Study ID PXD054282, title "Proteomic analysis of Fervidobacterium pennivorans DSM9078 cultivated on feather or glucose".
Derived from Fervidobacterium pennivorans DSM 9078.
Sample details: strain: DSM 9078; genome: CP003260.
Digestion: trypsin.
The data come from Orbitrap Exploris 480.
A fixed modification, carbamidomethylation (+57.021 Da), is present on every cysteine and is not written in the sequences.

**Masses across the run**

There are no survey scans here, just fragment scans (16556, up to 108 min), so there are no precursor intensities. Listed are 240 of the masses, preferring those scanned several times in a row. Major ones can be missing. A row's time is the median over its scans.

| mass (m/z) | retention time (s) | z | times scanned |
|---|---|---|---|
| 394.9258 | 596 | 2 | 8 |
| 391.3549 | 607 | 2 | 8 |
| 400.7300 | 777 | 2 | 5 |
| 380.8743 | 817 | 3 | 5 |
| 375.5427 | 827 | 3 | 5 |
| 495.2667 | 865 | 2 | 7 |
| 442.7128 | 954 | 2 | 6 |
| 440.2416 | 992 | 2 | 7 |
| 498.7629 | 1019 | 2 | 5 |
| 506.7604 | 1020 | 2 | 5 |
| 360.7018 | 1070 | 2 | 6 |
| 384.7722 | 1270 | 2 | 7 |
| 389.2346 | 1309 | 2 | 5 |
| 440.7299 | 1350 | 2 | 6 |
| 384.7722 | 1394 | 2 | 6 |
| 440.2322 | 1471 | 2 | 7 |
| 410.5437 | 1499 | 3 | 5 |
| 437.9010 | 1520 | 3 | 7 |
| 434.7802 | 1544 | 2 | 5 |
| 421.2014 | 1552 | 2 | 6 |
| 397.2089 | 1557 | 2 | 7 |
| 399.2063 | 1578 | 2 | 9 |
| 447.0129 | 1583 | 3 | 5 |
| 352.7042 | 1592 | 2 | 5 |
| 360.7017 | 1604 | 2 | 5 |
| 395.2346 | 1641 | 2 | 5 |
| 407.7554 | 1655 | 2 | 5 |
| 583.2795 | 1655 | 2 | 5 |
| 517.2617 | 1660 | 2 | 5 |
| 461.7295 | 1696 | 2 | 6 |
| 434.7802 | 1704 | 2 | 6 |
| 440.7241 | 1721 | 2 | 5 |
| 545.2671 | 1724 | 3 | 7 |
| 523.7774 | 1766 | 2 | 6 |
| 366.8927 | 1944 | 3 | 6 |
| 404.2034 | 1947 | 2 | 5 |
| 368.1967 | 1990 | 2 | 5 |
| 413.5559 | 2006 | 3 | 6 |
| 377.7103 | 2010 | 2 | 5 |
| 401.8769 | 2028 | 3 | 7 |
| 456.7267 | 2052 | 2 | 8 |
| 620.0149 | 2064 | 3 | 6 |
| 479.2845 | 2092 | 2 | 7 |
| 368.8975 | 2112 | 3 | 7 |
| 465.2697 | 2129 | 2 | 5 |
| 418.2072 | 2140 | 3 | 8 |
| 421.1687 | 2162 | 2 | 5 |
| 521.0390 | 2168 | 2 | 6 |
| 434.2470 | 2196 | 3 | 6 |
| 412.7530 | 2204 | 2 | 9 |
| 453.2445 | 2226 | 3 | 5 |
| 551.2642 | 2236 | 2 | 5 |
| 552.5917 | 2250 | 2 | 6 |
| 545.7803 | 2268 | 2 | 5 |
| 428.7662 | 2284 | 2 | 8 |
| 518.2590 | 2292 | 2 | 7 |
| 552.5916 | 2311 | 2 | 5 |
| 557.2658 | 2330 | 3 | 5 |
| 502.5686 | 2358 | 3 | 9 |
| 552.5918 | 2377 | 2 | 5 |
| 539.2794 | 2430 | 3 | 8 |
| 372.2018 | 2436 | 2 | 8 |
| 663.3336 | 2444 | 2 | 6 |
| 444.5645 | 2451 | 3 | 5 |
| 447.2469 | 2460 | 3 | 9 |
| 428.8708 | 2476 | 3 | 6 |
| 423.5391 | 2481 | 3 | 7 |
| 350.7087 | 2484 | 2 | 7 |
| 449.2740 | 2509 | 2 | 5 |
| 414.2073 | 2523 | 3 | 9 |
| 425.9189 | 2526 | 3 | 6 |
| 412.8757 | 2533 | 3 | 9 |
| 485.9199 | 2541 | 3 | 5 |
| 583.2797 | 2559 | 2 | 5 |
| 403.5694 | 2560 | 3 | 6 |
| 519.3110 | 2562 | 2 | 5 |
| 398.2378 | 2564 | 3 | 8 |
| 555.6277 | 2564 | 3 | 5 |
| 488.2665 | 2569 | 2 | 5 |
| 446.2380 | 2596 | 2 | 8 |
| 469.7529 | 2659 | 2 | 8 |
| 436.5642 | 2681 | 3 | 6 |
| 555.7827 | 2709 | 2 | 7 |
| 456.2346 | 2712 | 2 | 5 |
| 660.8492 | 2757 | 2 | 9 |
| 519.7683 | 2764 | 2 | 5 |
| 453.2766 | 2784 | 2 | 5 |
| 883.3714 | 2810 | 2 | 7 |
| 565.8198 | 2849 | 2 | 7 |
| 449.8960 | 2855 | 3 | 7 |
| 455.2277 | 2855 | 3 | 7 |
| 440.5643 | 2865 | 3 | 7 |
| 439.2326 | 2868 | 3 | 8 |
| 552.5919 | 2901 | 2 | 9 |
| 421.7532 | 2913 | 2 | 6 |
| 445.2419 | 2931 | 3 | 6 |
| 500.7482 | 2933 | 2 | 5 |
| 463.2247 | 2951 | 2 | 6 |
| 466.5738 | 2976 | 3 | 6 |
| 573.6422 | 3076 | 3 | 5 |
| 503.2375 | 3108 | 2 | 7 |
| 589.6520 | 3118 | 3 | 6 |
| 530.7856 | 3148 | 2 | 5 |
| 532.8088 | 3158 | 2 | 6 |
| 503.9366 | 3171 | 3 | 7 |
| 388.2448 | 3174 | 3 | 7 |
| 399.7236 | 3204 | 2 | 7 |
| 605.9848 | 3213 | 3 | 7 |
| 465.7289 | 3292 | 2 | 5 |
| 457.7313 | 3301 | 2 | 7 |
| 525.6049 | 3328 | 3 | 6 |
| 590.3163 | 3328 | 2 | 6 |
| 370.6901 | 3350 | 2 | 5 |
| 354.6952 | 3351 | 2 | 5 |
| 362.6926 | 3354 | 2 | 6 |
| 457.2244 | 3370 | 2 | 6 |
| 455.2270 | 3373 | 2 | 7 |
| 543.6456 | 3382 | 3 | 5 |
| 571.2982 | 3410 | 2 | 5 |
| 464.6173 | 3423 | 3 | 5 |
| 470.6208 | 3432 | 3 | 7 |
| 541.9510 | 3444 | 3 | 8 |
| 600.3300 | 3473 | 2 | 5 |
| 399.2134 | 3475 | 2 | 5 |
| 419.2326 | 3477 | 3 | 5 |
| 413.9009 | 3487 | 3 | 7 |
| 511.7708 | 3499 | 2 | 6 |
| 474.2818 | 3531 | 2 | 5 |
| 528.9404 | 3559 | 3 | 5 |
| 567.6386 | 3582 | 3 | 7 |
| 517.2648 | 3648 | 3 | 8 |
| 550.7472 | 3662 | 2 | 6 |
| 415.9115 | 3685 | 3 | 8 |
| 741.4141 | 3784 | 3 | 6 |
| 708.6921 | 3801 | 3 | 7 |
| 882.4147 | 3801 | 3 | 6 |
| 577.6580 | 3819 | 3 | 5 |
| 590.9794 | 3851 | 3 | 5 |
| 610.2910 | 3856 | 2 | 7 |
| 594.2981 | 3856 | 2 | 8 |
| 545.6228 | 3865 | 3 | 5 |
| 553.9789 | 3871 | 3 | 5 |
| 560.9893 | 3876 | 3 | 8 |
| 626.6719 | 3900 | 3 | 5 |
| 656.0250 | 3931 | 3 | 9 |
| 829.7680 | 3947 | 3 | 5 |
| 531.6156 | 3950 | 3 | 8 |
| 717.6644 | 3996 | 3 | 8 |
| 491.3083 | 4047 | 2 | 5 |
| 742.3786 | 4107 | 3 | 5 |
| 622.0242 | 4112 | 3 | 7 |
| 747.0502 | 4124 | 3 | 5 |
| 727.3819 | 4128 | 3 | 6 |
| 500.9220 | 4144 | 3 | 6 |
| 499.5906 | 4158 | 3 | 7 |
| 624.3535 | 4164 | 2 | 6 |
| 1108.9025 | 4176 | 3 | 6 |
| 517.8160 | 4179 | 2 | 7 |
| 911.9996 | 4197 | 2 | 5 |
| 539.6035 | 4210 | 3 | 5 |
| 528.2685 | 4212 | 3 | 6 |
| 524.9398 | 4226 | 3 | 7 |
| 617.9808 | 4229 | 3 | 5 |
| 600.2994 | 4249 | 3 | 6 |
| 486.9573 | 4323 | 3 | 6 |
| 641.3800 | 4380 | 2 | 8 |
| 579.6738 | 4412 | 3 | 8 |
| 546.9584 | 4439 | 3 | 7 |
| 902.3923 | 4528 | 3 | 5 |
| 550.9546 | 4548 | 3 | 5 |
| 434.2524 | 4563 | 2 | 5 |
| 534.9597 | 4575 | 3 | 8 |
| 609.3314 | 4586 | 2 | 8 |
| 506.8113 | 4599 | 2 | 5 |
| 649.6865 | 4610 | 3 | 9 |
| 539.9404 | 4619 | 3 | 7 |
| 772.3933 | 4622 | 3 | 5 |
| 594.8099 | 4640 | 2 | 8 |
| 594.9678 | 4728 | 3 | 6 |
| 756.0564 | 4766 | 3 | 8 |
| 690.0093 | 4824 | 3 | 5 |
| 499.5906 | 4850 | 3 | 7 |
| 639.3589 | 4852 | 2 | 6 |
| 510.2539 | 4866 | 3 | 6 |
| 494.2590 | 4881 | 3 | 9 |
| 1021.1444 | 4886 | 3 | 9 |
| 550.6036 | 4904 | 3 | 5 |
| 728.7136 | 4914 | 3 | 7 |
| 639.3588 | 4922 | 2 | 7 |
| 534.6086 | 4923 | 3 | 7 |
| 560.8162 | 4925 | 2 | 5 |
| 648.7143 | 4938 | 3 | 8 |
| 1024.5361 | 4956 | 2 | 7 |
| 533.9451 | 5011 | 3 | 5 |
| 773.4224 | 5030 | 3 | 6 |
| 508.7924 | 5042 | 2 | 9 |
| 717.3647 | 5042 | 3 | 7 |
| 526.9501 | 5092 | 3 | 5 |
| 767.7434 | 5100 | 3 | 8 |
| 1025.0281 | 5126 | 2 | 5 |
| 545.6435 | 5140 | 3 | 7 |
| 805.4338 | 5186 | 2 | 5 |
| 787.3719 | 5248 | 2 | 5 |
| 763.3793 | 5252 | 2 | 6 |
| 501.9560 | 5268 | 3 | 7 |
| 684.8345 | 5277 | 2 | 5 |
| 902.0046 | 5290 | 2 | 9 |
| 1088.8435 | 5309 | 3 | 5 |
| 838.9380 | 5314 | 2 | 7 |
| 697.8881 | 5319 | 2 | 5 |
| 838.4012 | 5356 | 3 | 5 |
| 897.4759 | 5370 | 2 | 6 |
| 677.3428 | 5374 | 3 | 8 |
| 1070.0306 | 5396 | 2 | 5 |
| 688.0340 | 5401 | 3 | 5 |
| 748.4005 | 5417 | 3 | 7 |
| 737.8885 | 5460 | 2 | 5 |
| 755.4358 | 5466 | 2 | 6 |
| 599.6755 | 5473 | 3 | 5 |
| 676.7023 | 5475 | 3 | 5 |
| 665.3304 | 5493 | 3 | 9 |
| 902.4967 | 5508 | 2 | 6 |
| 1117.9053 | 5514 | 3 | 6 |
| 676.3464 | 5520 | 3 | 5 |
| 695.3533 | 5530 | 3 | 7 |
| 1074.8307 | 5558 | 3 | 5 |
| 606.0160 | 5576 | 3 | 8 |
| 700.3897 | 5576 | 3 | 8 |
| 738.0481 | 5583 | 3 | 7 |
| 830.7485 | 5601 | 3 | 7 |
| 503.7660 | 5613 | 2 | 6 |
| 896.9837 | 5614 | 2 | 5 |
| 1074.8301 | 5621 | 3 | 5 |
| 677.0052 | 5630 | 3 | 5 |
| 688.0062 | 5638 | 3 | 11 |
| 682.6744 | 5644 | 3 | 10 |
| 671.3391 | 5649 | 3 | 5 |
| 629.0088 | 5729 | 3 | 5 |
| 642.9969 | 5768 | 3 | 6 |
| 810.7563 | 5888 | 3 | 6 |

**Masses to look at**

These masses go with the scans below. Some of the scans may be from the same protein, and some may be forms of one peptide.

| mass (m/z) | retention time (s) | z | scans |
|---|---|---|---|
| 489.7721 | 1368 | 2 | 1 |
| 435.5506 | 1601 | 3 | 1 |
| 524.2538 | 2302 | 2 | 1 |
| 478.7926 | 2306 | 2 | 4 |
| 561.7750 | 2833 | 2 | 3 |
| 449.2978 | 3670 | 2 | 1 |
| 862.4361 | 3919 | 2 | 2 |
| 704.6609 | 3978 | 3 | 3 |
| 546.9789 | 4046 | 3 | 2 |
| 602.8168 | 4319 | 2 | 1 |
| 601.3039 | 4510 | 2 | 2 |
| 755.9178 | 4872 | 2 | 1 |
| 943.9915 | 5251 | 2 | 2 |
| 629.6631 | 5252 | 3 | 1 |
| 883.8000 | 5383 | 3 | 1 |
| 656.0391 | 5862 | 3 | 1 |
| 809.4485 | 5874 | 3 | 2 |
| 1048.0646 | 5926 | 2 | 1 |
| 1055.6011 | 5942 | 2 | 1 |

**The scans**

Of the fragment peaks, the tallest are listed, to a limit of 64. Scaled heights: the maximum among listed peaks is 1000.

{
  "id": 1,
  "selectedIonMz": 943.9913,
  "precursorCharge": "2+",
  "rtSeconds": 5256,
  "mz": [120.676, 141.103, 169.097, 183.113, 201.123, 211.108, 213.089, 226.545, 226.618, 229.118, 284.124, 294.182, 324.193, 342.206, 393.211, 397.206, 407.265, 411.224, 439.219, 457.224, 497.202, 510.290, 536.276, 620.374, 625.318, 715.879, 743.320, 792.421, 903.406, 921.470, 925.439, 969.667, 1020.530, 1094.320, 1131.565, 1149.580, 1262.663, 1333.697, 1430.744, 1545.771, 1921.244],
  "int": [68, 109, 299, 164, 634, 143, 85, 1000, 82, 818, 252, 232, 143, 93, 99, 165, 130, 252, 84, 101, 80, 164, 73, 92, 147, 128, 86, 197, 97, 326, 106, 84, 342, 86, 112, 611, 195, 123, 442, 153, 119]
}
Candidates:
1. EVIDPAIEVEGDNVIFK	0.99
From: ABC-type dipeptide transport system, periplasmic component (Ferpe_2007, H9UEW1)
Identified fragments:
  141.103 int(PA-28)
  169.097 int(PA)
  201.123 a2
  211.108 b2-18
  229.118 b2
  284.124 int(DPA)
  294.182 y2
  324.193 b3-18
  342.206 b3
  397.206 int(IDPA)
  407.265 y3
  411.224 int(PAIE)
  439.219 b4-18
  457.224 b4
  510.290 int(PAIEV)
  536.276 b5-18
  620.374 y5
  625.318 b6
  715.879 y13^2
  792.421 y7
  921.470 y8
  1020.530 y9
  1131.565 y10-18
  1149.580 y10
  1262.663 y11
  1333.697 y12
  1430.744 y13
  1545.771 y14

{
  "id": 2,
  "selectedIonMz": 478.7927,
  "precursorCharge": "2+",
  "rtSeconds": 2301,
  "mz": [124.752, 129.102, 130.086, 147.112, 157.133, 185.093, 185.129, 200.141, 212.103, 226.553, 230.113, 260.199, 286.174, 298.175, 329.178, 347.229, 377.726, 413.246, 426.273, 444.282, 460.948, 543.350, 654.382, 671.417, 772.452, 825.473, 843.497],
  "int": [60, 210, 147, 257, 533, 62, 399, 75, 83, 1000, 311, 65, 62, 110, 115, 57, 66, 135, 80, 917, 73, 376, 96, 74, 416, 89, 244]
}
Candidates:
1. LATQVPSIK	0.99
From: ABC-type dipeptide transport system, periplasmic component (Ferpe_2007, H9UEW1)
Identified fragments:
  129.102 y1-18
  130.086 y1-17
  147.112 y1
  157.133 a2
  185.093 int(PS)
  185.129 b2
  212.103 int(TQ-18)
  230.113 int(TQ)
  260.199 y2
  286.174 b3
  298.175 int(PSI)
  347.229 y3
  377.726 y7-18^2
  413.246 y8-18^2
  426.273 y4-18
  444.282 y4
  543.350 y5
  654.382 y6-17
  671.417 y6
  772.452 y7
  825.473 y8-18
  843.497 y8

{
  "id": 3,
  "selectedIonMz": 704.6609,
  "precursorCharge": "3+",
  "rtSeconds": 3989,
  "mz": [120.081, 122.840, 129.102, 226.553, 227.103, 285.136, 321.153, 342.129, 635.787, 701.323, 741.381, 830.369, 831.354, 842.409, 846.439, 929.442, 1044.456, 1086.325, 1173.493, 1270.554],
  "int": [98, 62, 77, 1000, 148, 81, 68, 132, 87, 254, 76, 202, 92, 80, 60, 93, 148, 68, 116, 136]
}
Candidates:
1. FHNGATLTPEDVEYSFER	0.90
From: ABC-type dipeptide transport system, periplasmic component (Ferpe_2007, H9UEW1)
Identified fragments:
  120.081 imm F
  227.103 int(PE)
  285.136 b2
  342.129 int(PED)
  635.787 y10^2
  701.323 y5
  741.381 b7
  830.369 y6
  842.409 b8
  929.442 y7
  1044.456 y8
  1173.493 y9
  1270.554 y10

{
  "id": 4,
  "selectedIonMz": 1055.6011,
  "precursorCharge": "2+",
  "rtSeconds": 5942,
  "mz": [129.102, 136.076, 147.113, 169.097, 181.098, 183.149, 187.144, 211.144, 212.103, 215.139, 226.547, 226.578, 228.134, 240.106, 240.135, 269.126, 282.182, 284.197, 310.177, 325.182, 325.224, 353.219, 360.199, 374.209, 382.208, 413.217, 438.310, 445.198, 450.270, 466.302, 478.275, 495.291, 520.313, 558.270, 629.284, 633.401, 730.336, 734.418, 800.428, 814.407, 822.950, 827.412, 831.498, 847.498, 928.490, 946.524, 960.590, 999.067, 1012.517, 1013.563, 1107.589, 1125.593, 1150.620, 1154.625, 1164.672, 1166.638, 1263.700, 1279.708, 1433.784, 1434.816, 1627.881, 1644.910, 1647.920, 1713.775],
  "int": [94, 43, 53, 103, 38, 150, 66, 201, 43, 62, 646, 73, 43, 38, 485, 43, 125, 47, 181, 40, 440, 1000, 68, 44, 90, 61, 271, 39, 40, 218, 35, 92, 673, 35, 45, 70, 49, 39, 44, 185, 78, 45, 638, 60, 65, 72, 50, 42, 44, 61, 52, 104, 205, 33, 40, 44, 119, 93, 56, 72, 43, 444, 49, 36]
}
Candidates:
1. IPAALPNGLLGFDPTLPLYK	0.99
From: ABC-type dipeptide transport system, periplasmic component (Ferpe_2007, H9UEW1)
Identified fragments:
  129.102 y1-18
  136.076 imm Y
  147.113 y1
  169.097 int(PA)
  183.149 a2
  187.144 int(TL-28)
  211.144 b2
  212.103 int(PN)
  215.139 int(TL)
  240.135 int(PAA)
  269.126 int(PNG)
  282.182 b3
  284.197 int(GLL)
  310.177 y2
  325.224 a4
  353.219 b4
  374.209 int(PLY)
  382.208 int(LPNG)
  438.310 a5
  450.270 int(PAALP)
  466.302 b5
  495.291 int(PNGLL)
  520.313 y4
  633.401 y5
  734.418 b8
  822.950 y15^2
  831.498 y7
  847.498 b9
  946.524 y8
  960.590 b10
  999.067 y19^2
  1150.620 y10
  1164.672 b12
  1263.700 y11
  1279.708 b13
  1627.881 y15-17
  1644.910 y15

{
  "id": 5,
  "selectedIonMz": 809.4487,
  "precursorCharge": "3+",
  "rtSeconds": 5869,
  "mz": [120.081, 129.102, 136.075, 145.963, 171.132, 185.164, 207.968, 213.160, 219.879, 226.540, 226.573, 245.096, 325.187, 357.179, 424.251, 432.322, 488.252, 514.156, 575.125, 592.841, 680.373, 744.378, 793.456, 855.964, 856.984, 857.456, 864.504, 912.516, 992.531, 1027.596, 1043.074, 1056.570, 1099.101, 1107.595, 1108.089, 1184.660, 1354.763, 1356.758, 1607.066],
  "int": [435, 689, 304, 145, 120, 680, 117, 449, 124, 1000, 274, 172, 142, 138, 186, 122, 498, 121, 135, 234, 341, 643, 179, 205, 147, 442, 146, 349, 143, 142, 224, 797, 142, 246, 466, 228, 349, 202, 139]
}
Candidates:
1. IVENFLNEIGIKPEELSAVVGR	0.90
From: Probable butyrate kinase (buk, H9UAE4)
Identified fragments:
  120.081 imm F
  185.164 a2
  213.160 b2
  357.179 int(LNE)
  592.841 y11^2
  855.964 y16^2
  912.516 y17^2
  1043.074 y19^2
  1056.570 y10
  1107.595 y20^2
  1108.089 y20^2 isotope
  1184.660 y11
  1354.763 y13

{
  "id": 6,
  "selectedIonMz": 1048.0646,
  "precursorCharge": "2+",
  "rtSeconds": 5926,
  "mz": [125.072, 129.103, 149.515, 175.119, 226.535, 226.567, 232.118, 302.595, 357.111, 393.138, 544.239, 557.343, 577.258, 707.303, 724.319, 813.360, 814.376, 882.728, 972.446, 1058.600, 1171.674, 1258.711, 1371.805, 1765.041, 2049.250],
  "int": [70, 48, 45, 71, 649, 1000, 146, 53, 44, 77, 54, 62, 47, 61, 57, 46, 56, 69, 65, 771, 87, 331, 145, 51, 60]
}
Candidates:
1. FAIDNYISIPIYQPVSVR	0.90
From: ABC-type dipeptide transport system, periplasmic component (Ferpe_2007, H9UEW1)
Identified fragments:
  175.119 y1
  393.138 int(DNY)
  544.239 b5-17
  557.343 y5
  707.303 b6-17
  724.319 b6
  1058.600 y9
  1171.674 y10
  1258.711 y11
  1371.805 y12

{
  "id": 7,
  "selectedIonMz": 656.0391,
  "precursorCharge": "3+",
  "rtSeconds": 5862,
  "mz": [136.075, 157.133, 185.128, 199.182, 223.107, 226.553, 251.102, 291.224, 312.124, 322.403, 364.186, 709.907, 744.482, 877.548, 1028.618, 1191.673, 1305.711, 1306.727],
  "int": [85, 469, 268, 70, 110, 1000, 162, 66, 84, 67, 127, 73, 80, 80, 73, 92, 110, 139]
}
Candidates:
1. AISYIINYDAVIRDVLK	0.90
From: ABC-type dipeptide transport system, periplasmic component (Ferpe_2007, H9UEW1)
Identified fragments:
  136.075 imm Y
  157.133 a2
  185.128 b2
  364.186 int(ISY)
  709.907 y12^2
  1028.618 y9
  1191.673 y10
  1305.711 y11

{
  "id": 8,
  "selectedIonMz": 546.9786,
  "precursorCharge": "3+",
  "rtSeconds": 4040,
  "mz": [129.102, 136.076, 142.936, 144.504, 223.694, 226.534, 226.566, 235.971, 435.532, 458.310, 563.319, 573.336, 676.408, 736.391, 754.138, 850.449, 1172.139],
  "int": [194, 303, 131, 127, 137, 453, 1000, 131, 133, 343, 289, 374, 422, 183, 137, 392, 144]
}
Candidates:
1. KAISYIINYDAVIR	0.90
From: ABC-type dipeptide transport system, periplasmic component (Ferpe_2007, H9UEW1)
Identified fragments:
  136.076 imm Y
  458.310 y4
  563.319 b5
  573.336 y5
  676.408 b6
  736.391 y6
  850.449 y7

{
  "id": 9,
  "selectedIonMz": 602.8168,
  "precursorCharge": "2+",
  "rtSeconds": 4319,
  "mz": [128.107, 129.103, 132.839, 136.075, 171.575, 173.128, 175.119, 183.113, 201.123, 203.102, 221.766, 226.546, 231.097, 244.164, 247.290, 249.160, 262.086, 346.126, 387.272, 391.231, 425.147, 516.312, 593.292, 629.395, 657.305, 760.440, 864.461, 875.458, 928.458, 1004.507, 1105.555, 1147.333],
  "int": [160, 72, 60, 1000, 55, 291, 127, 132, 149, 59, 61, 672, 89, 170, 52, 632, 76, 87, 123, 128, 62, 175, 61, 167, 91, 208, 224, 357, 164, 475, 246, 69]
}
Candidates:
1. VTEDMLEVLR	0.99
From: Probable butyrate kinase (buk, H9UAE4)
Identified fragments:
  173.128 a2
  175.119 y1
  183.113 b2-18
  201.123 b2
  346.126 int(TED)
  387.272 y3
  516.312 y4
  629.395 y5
  760.440 y6
  875.458 y7
  1004.507 y8
  1105.555 y9

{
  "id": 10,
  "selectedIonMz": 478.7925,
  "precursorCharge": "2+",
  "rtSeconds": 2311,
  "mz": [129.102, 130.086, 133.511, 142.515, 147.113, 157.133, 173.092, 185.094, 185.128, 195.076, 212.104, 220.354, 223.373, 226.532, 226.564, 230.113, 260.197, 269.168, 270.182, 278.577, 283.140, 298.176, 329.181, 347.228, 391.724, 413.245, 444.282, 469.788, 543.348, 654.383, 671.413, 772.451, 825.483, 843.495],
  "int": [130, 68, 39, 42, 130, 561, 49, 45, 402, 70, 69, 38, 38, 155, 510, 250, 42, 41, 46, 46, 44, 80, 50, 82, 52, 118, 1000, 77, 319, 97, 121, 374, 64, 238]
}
Same precursor as scan 2 and at about the same time. Shared peaks include scan 2's y1, y2, y3, y4, y5, y6, y7 and y8.
Candidates:
1. LATQVPSIK	0.99
From: ABC-type dipeptide transport system, periplasmic component (Ferpe_2007, H9UEW1)
Identified fragments:
  129.102 y1-18
  130.086 y1-17
  147.113 y1
  157.133 a2
  173.092 int(AT)
  185.094 int(PS)
  185.128 b2
  212.104 int(TQ-18)
  230.113 int(TQ)
  260.197 y2
  298.176 int(PSI)
  329.181 int(TQV)
  347.228 y3
  413.245 y8-18^2
  444.282 y4
  469.788 precursor-18^2
  543.348 y5
  654.383 y6-17
  671.413 y6
  772.451 y7
  825.483 y8-18
  843.495 y8

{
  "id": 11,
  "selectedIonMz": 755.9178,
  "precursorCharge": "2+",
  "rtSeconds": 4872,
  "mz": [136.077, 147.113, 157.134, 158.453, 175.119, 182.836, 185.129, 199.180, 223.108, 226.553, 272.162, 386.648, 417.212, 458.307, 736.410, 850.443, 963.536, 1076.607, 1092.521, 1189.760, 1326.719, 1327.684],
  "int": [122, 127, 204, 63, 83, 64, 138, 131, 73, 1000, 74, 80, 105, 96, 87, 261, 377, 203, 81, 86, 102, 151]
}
Against scan 7, this peptide measures about 455.27 Da lighter. The peaks in common include that scan's b2. Moved by the same mass: scan 7's y10 to 736.410 (y6 here), y11 to 850.443 (y7 here).
Candidates:
1. AISYIINYDAVIR	0.99
From: ABC-type dipeptide transport system, periplasmic component (Ferpe_2007, H9UEW1)
Identified fragments:
  136.077 imm Y
  157.134 a2
  175.119 y1
  185.129 b2
  272.162 b3
  417.212 b4-18
  458.307 y4
  736.410 y6
  850.443 y7
  963.536 y8
  1076.607 y9
  1326.719 y11

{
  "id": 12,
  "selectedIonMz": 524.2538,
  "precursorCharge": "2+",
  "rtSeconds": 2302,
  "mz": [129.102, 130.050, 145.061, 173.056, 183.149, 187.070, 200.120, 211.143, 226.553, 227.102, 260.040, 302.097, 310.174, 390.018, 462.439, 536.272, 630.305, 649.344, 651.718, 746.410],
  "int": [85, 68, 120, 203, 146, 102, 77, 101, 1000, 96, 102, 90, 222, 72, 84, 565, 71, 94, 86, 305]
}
Candidates:
1. DGEPLPEYK	0.99
From: ABC-type dipeptide transport system, periplasmic component (Ferpe_2007, H9UEW1)
Identified fragments:
  129.102 y1-18
  145.061 a2
  173.056 b2
  183.149 int(PL-28)
  187.070 int(GE)
  211.143 int(PL)
  227.102 int(EP)
  302.097 b3
  310.174 y2
  536.272 y4
  649.344 y5
  746.410 y6

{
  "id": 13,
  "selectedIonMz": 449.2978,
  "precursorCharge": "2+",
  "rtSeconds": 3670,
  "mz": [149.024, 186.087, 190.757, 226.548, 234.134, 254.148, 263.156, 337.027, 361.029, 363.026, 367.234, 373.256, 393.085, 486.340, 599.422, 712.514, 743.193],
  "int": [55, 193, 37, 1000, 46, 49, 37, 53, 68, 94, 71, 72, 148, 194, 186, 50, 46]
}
Candidates:
1. ANLLIVVR	0.99
From: sucrose-phosphate synthase (Ferpe_0508, H9UAV3)
Identified fragments:
  186.087 b2
  373.256 y3
  486.340 y4
  599.422 y5
  712.514 y6

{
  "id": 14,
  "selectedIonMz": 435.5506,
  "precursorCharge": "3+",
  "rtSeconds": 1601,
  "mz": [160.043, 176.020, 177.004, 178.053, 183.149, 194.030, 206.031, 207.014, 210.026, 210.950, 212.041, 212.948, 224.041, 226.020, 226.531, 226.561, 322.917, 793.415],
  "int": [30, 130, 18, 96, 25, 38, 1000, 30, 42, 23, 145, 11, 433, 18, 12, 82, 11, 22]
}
Candidates:
1. DGEPLPEYKEK	0.60
From: ABC-type dipeptide transport system, periplasmic component (Ferpe_2007, H9UEW1), if the peptide is right
Identified fragments:
  793.415 y6

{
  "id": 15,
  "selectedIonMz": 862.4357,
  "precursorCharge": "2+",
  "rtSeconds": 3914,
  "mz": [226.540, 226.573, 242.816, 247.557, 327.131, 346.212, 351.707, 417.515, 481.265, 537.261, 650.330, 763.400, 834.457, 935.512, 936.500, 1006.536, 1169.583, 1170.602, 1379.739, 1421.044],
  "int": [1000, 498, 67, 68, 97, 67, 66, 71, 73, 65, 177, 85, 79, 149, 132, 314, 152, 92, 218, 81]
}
Candidates:
1. EQSPLYATAIGTGPYR	0.90
From: ABC-type dipeptide transport system, periplasmic component (Ferpe_2007, H9UEW1)
Identified fragments:
  327.131 b3-18
  537.261 b5-18
  650.330 y6
  763.400 y7
  834.457 y8
  935.512 y9
  1006.536 y10
  1169.583 y11
  1379.739 y13

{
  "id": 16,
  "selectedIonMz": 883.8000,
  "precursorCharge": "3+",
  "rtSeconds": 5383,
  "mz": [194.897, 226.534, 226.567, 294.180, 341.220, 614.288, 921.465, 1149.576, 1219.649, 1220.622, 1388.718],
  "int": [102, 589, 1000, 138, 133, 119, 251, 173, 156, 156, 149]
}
Compared with scan 1, this peptide measures about 762.41 Da heavier. Shared peaks include that scan's y2, y8 and y10. Moved by the same mass: scan 1's b4 to 1219.649 (b10 here).
Candidates:
1. LVQMYKEVIDPAIEVEGDNVIFK	0.60
From: ABC-type dipeptide transport system, periplasmic component (Ferpe_2007, H9UEW1), if the peptide is right
Identified fragments:
  294.180 y2
  341.220 b3
  921.465 y8
  1149.576 y10
  1219.649 b10

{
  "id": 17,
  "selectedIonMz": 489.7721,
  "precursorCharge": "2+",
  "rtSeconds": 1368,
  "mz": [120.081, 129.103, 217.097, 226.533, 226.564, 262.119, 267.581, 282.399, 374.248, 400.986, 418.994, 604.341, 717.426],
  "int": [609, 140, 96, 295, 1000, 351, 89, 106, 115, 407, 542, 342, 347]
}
Candidates:
1. FNLTEARK	0.90
From: ABC-type dipeptide transport system, periplasmic component (Ferpe_2007, H9UEW1)
Identified fragments:
  120.081 imm F
  129.103 y1-18
  262.119 b2
  374.248 y3
  604.341 y5
  717.426 y6

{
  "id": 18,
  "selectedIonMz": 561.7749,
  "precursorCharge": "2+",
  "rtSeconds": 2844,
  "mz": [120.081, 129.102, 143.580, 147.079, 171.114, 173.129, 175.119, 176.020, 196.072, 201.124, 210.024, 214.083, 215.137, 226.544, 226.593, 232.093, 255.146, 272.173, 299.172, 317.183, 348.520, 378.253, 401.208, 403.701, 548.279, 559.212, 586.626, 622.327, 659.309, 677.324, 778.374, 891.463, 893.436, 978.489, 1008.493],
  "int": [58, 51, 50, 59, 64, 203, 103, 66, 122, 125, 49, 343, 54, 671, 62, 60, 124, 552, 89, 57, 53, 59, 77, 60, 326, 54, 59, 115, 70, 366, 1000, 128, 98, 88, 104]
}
Candidates:
1. GSSLTEFEPR	0.99
From: ABC-type dipeptide transport system, periplasmic component (Ferpe_2007, H9UEW1)
Identified fragments:
  120.081 imm F
  173.129 int(SL-28)
  175.119 y1
  201.124 int(SL)
  214.083 b3-18
  215.137 int(LT)
  232.093 b3
  255.146 y2-17
  272.173 y2
  401.208 y3
  548.279 y4
  659.309 y5-18
  677.324 y5
  778.374 y6
  891.463 y7
  978.489 y8

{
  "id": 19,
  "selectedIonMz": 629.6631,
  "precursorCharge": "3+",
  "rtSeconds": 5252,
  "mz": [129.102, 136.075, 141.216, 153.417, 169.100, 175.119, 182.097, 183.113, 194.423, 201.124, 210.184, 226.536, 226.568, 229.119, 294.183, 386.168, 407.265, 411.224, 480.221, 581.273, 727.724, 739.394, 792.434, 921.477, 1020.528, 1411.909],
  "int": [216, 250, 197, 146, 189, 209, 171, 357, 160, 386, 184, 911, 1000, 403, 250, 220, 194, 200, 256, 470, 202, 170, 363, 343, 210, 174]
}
Same neutral mass as scan 1, in a different charge state and at about the same time. Recurring here: that scan's b2, y2, y3, y7, y8 and y9.
Candidates:
1. EVIDPAIEVEGDNVIFK	0.90
From: ABC-type dipeptide transport system, periplasmic component (Ferpe_2007, H9UEW1)
Identified fragments:
  129.102 y1-18
  201.124 a2
  229.119 b2
  294.183 y2
  386.168 int(GDNV)
  407.265 y3
  411.224 int(PAIE)
  792.434 y7
  921.477 y8
  1020.528 y9

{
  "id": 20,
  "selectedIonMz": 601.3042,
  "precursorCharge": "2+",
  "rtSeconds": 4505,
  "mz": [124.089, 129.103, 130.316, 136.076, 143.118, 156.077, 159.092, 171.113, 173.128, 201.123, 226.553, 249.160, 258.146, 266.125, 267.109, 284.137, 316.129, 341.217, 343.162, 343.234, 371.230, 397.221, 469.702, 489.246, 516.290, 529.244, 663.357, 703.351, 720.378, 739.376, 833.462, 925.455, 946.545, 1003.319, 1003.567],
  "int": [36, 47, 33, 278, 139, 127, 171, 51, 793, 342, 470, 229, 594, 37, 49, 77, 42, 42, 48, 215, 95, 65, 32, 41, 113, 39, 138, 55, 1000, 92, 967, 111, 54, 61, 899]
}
Candidates:
1. IYWENVLQH	0.99
From: Probable butyrate kinase (buk, H9UAE4)
Identified fragments:
  136.076 imm Y
  156.077 y1
  159.092 imm W
  249.160 a2
  266.125 y2-18
  267.109 y2-17
  284.137 y2
  397.221 y3
  739.376 y6
  925.455 y7

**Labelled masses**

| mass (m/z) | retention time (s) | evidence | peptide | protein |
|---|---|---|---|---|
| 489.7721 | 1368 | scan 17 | FNLTEARK | ABC-type dipeptide transport system, periplasmic component (H9UEW1) |
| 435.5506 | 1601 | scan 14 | DGEPLPEYKEK (uncertain) | ABC-type dipeptide transport system, periplasmic component (H9UEW1), if the peptide is right |
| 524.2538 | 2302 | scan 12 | DGEPLPEYK | ABC-type dipeptide transport system, periplasmic component (H9UEW1) |
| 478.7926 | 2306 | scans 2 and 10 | LATQVPSIK | ABC-type dipeptide transport system, periplasmic component (H9UEW1) |
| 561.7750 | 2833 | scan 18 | GSSLTEFEPR | ABC-type dipeptide transport system, periplasmic component (H9UEW1) |
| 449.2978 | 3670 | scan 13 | ANLLIVVR | sucrose-phosphate synthase (H9UAV3) |
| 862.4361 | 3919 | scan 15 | EQSPLYATAIGTGPYR | ABC-type dipeptide transport system, periplasmic component (H9UEW1) |
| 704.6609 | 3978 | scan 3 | FHNGATLTPEDVEYSFER | ABC-type dipeptide transport system, periplasmic component (H9UEW1) |
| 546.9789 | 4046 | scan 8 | KAISYIINYDAVIR | ABC-type dipeptide transport system, periplasmic component (H9UEW1) |
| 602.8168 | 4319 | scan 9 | VTEDMLEVLR | buk |
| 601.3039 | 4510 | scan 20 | IYWENVLQH | buk |
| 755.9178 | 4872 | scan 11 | AISYIINYDAVIR | ABC-type dipeptide transport system, periplasmic component (H9UEW1) |
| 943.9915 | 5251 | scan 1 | EVIDPAIEVEGDNVIFK | ABC-type dipeptide transport system, periplasmic component (H9UEW1) |
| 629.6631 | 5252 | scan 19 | EVIDPAIEVEGDNVIFK | ABC-type dipeptide transport system, periplasmic component (H9UEW1) |
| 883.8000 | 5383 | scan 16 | LVQMYKEVIDPAIEVEGDNVIFK (uncertain) | ABC-type dipeptide transport system, periplasmic component (H9UEW1), if the peptide is right |
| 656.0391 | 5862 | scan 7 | AISYIINYDAVIRDVLK | ABC-type dipeptide transport system, periplasmic component (H9UEW1) |
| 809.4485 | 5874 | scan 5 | IVENFLNEIGIKPEELSAVVGR | buk |
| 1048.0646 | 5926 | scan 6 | FAIDNYISIPIYQPVSVR | ABC-type dipeptide transport system, periplasmic component (H9UEW1) |
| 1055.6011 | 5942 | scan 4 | IPAALPNGLLGFDPTLPLYK | ABC-type dipeptide transport system, periplasmic component (H9UEW1) |

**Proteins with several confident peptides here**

- Scans 1, 2, 3, 4, 6, 7, 8, 10, 11, 12, 15, 17, 18 and 19: 12 peptides of ABC-type dipeptide transport system, periplasmic component (Ferpe_2007, H9UEW1). These scans cover residues 63-81, 102-119, 161-169, 178-194, 243-258, 375-392, 398-425 and 571-588 of its 615 residues. Scans 14 and 16 may belong here too.
- Scans 5, 9 and 20: 3 peptides of Probable butyrate kinase (buk, H9UAE4). These scans cover residues 52-73, 87-96 and 353-361 of its 361 residues.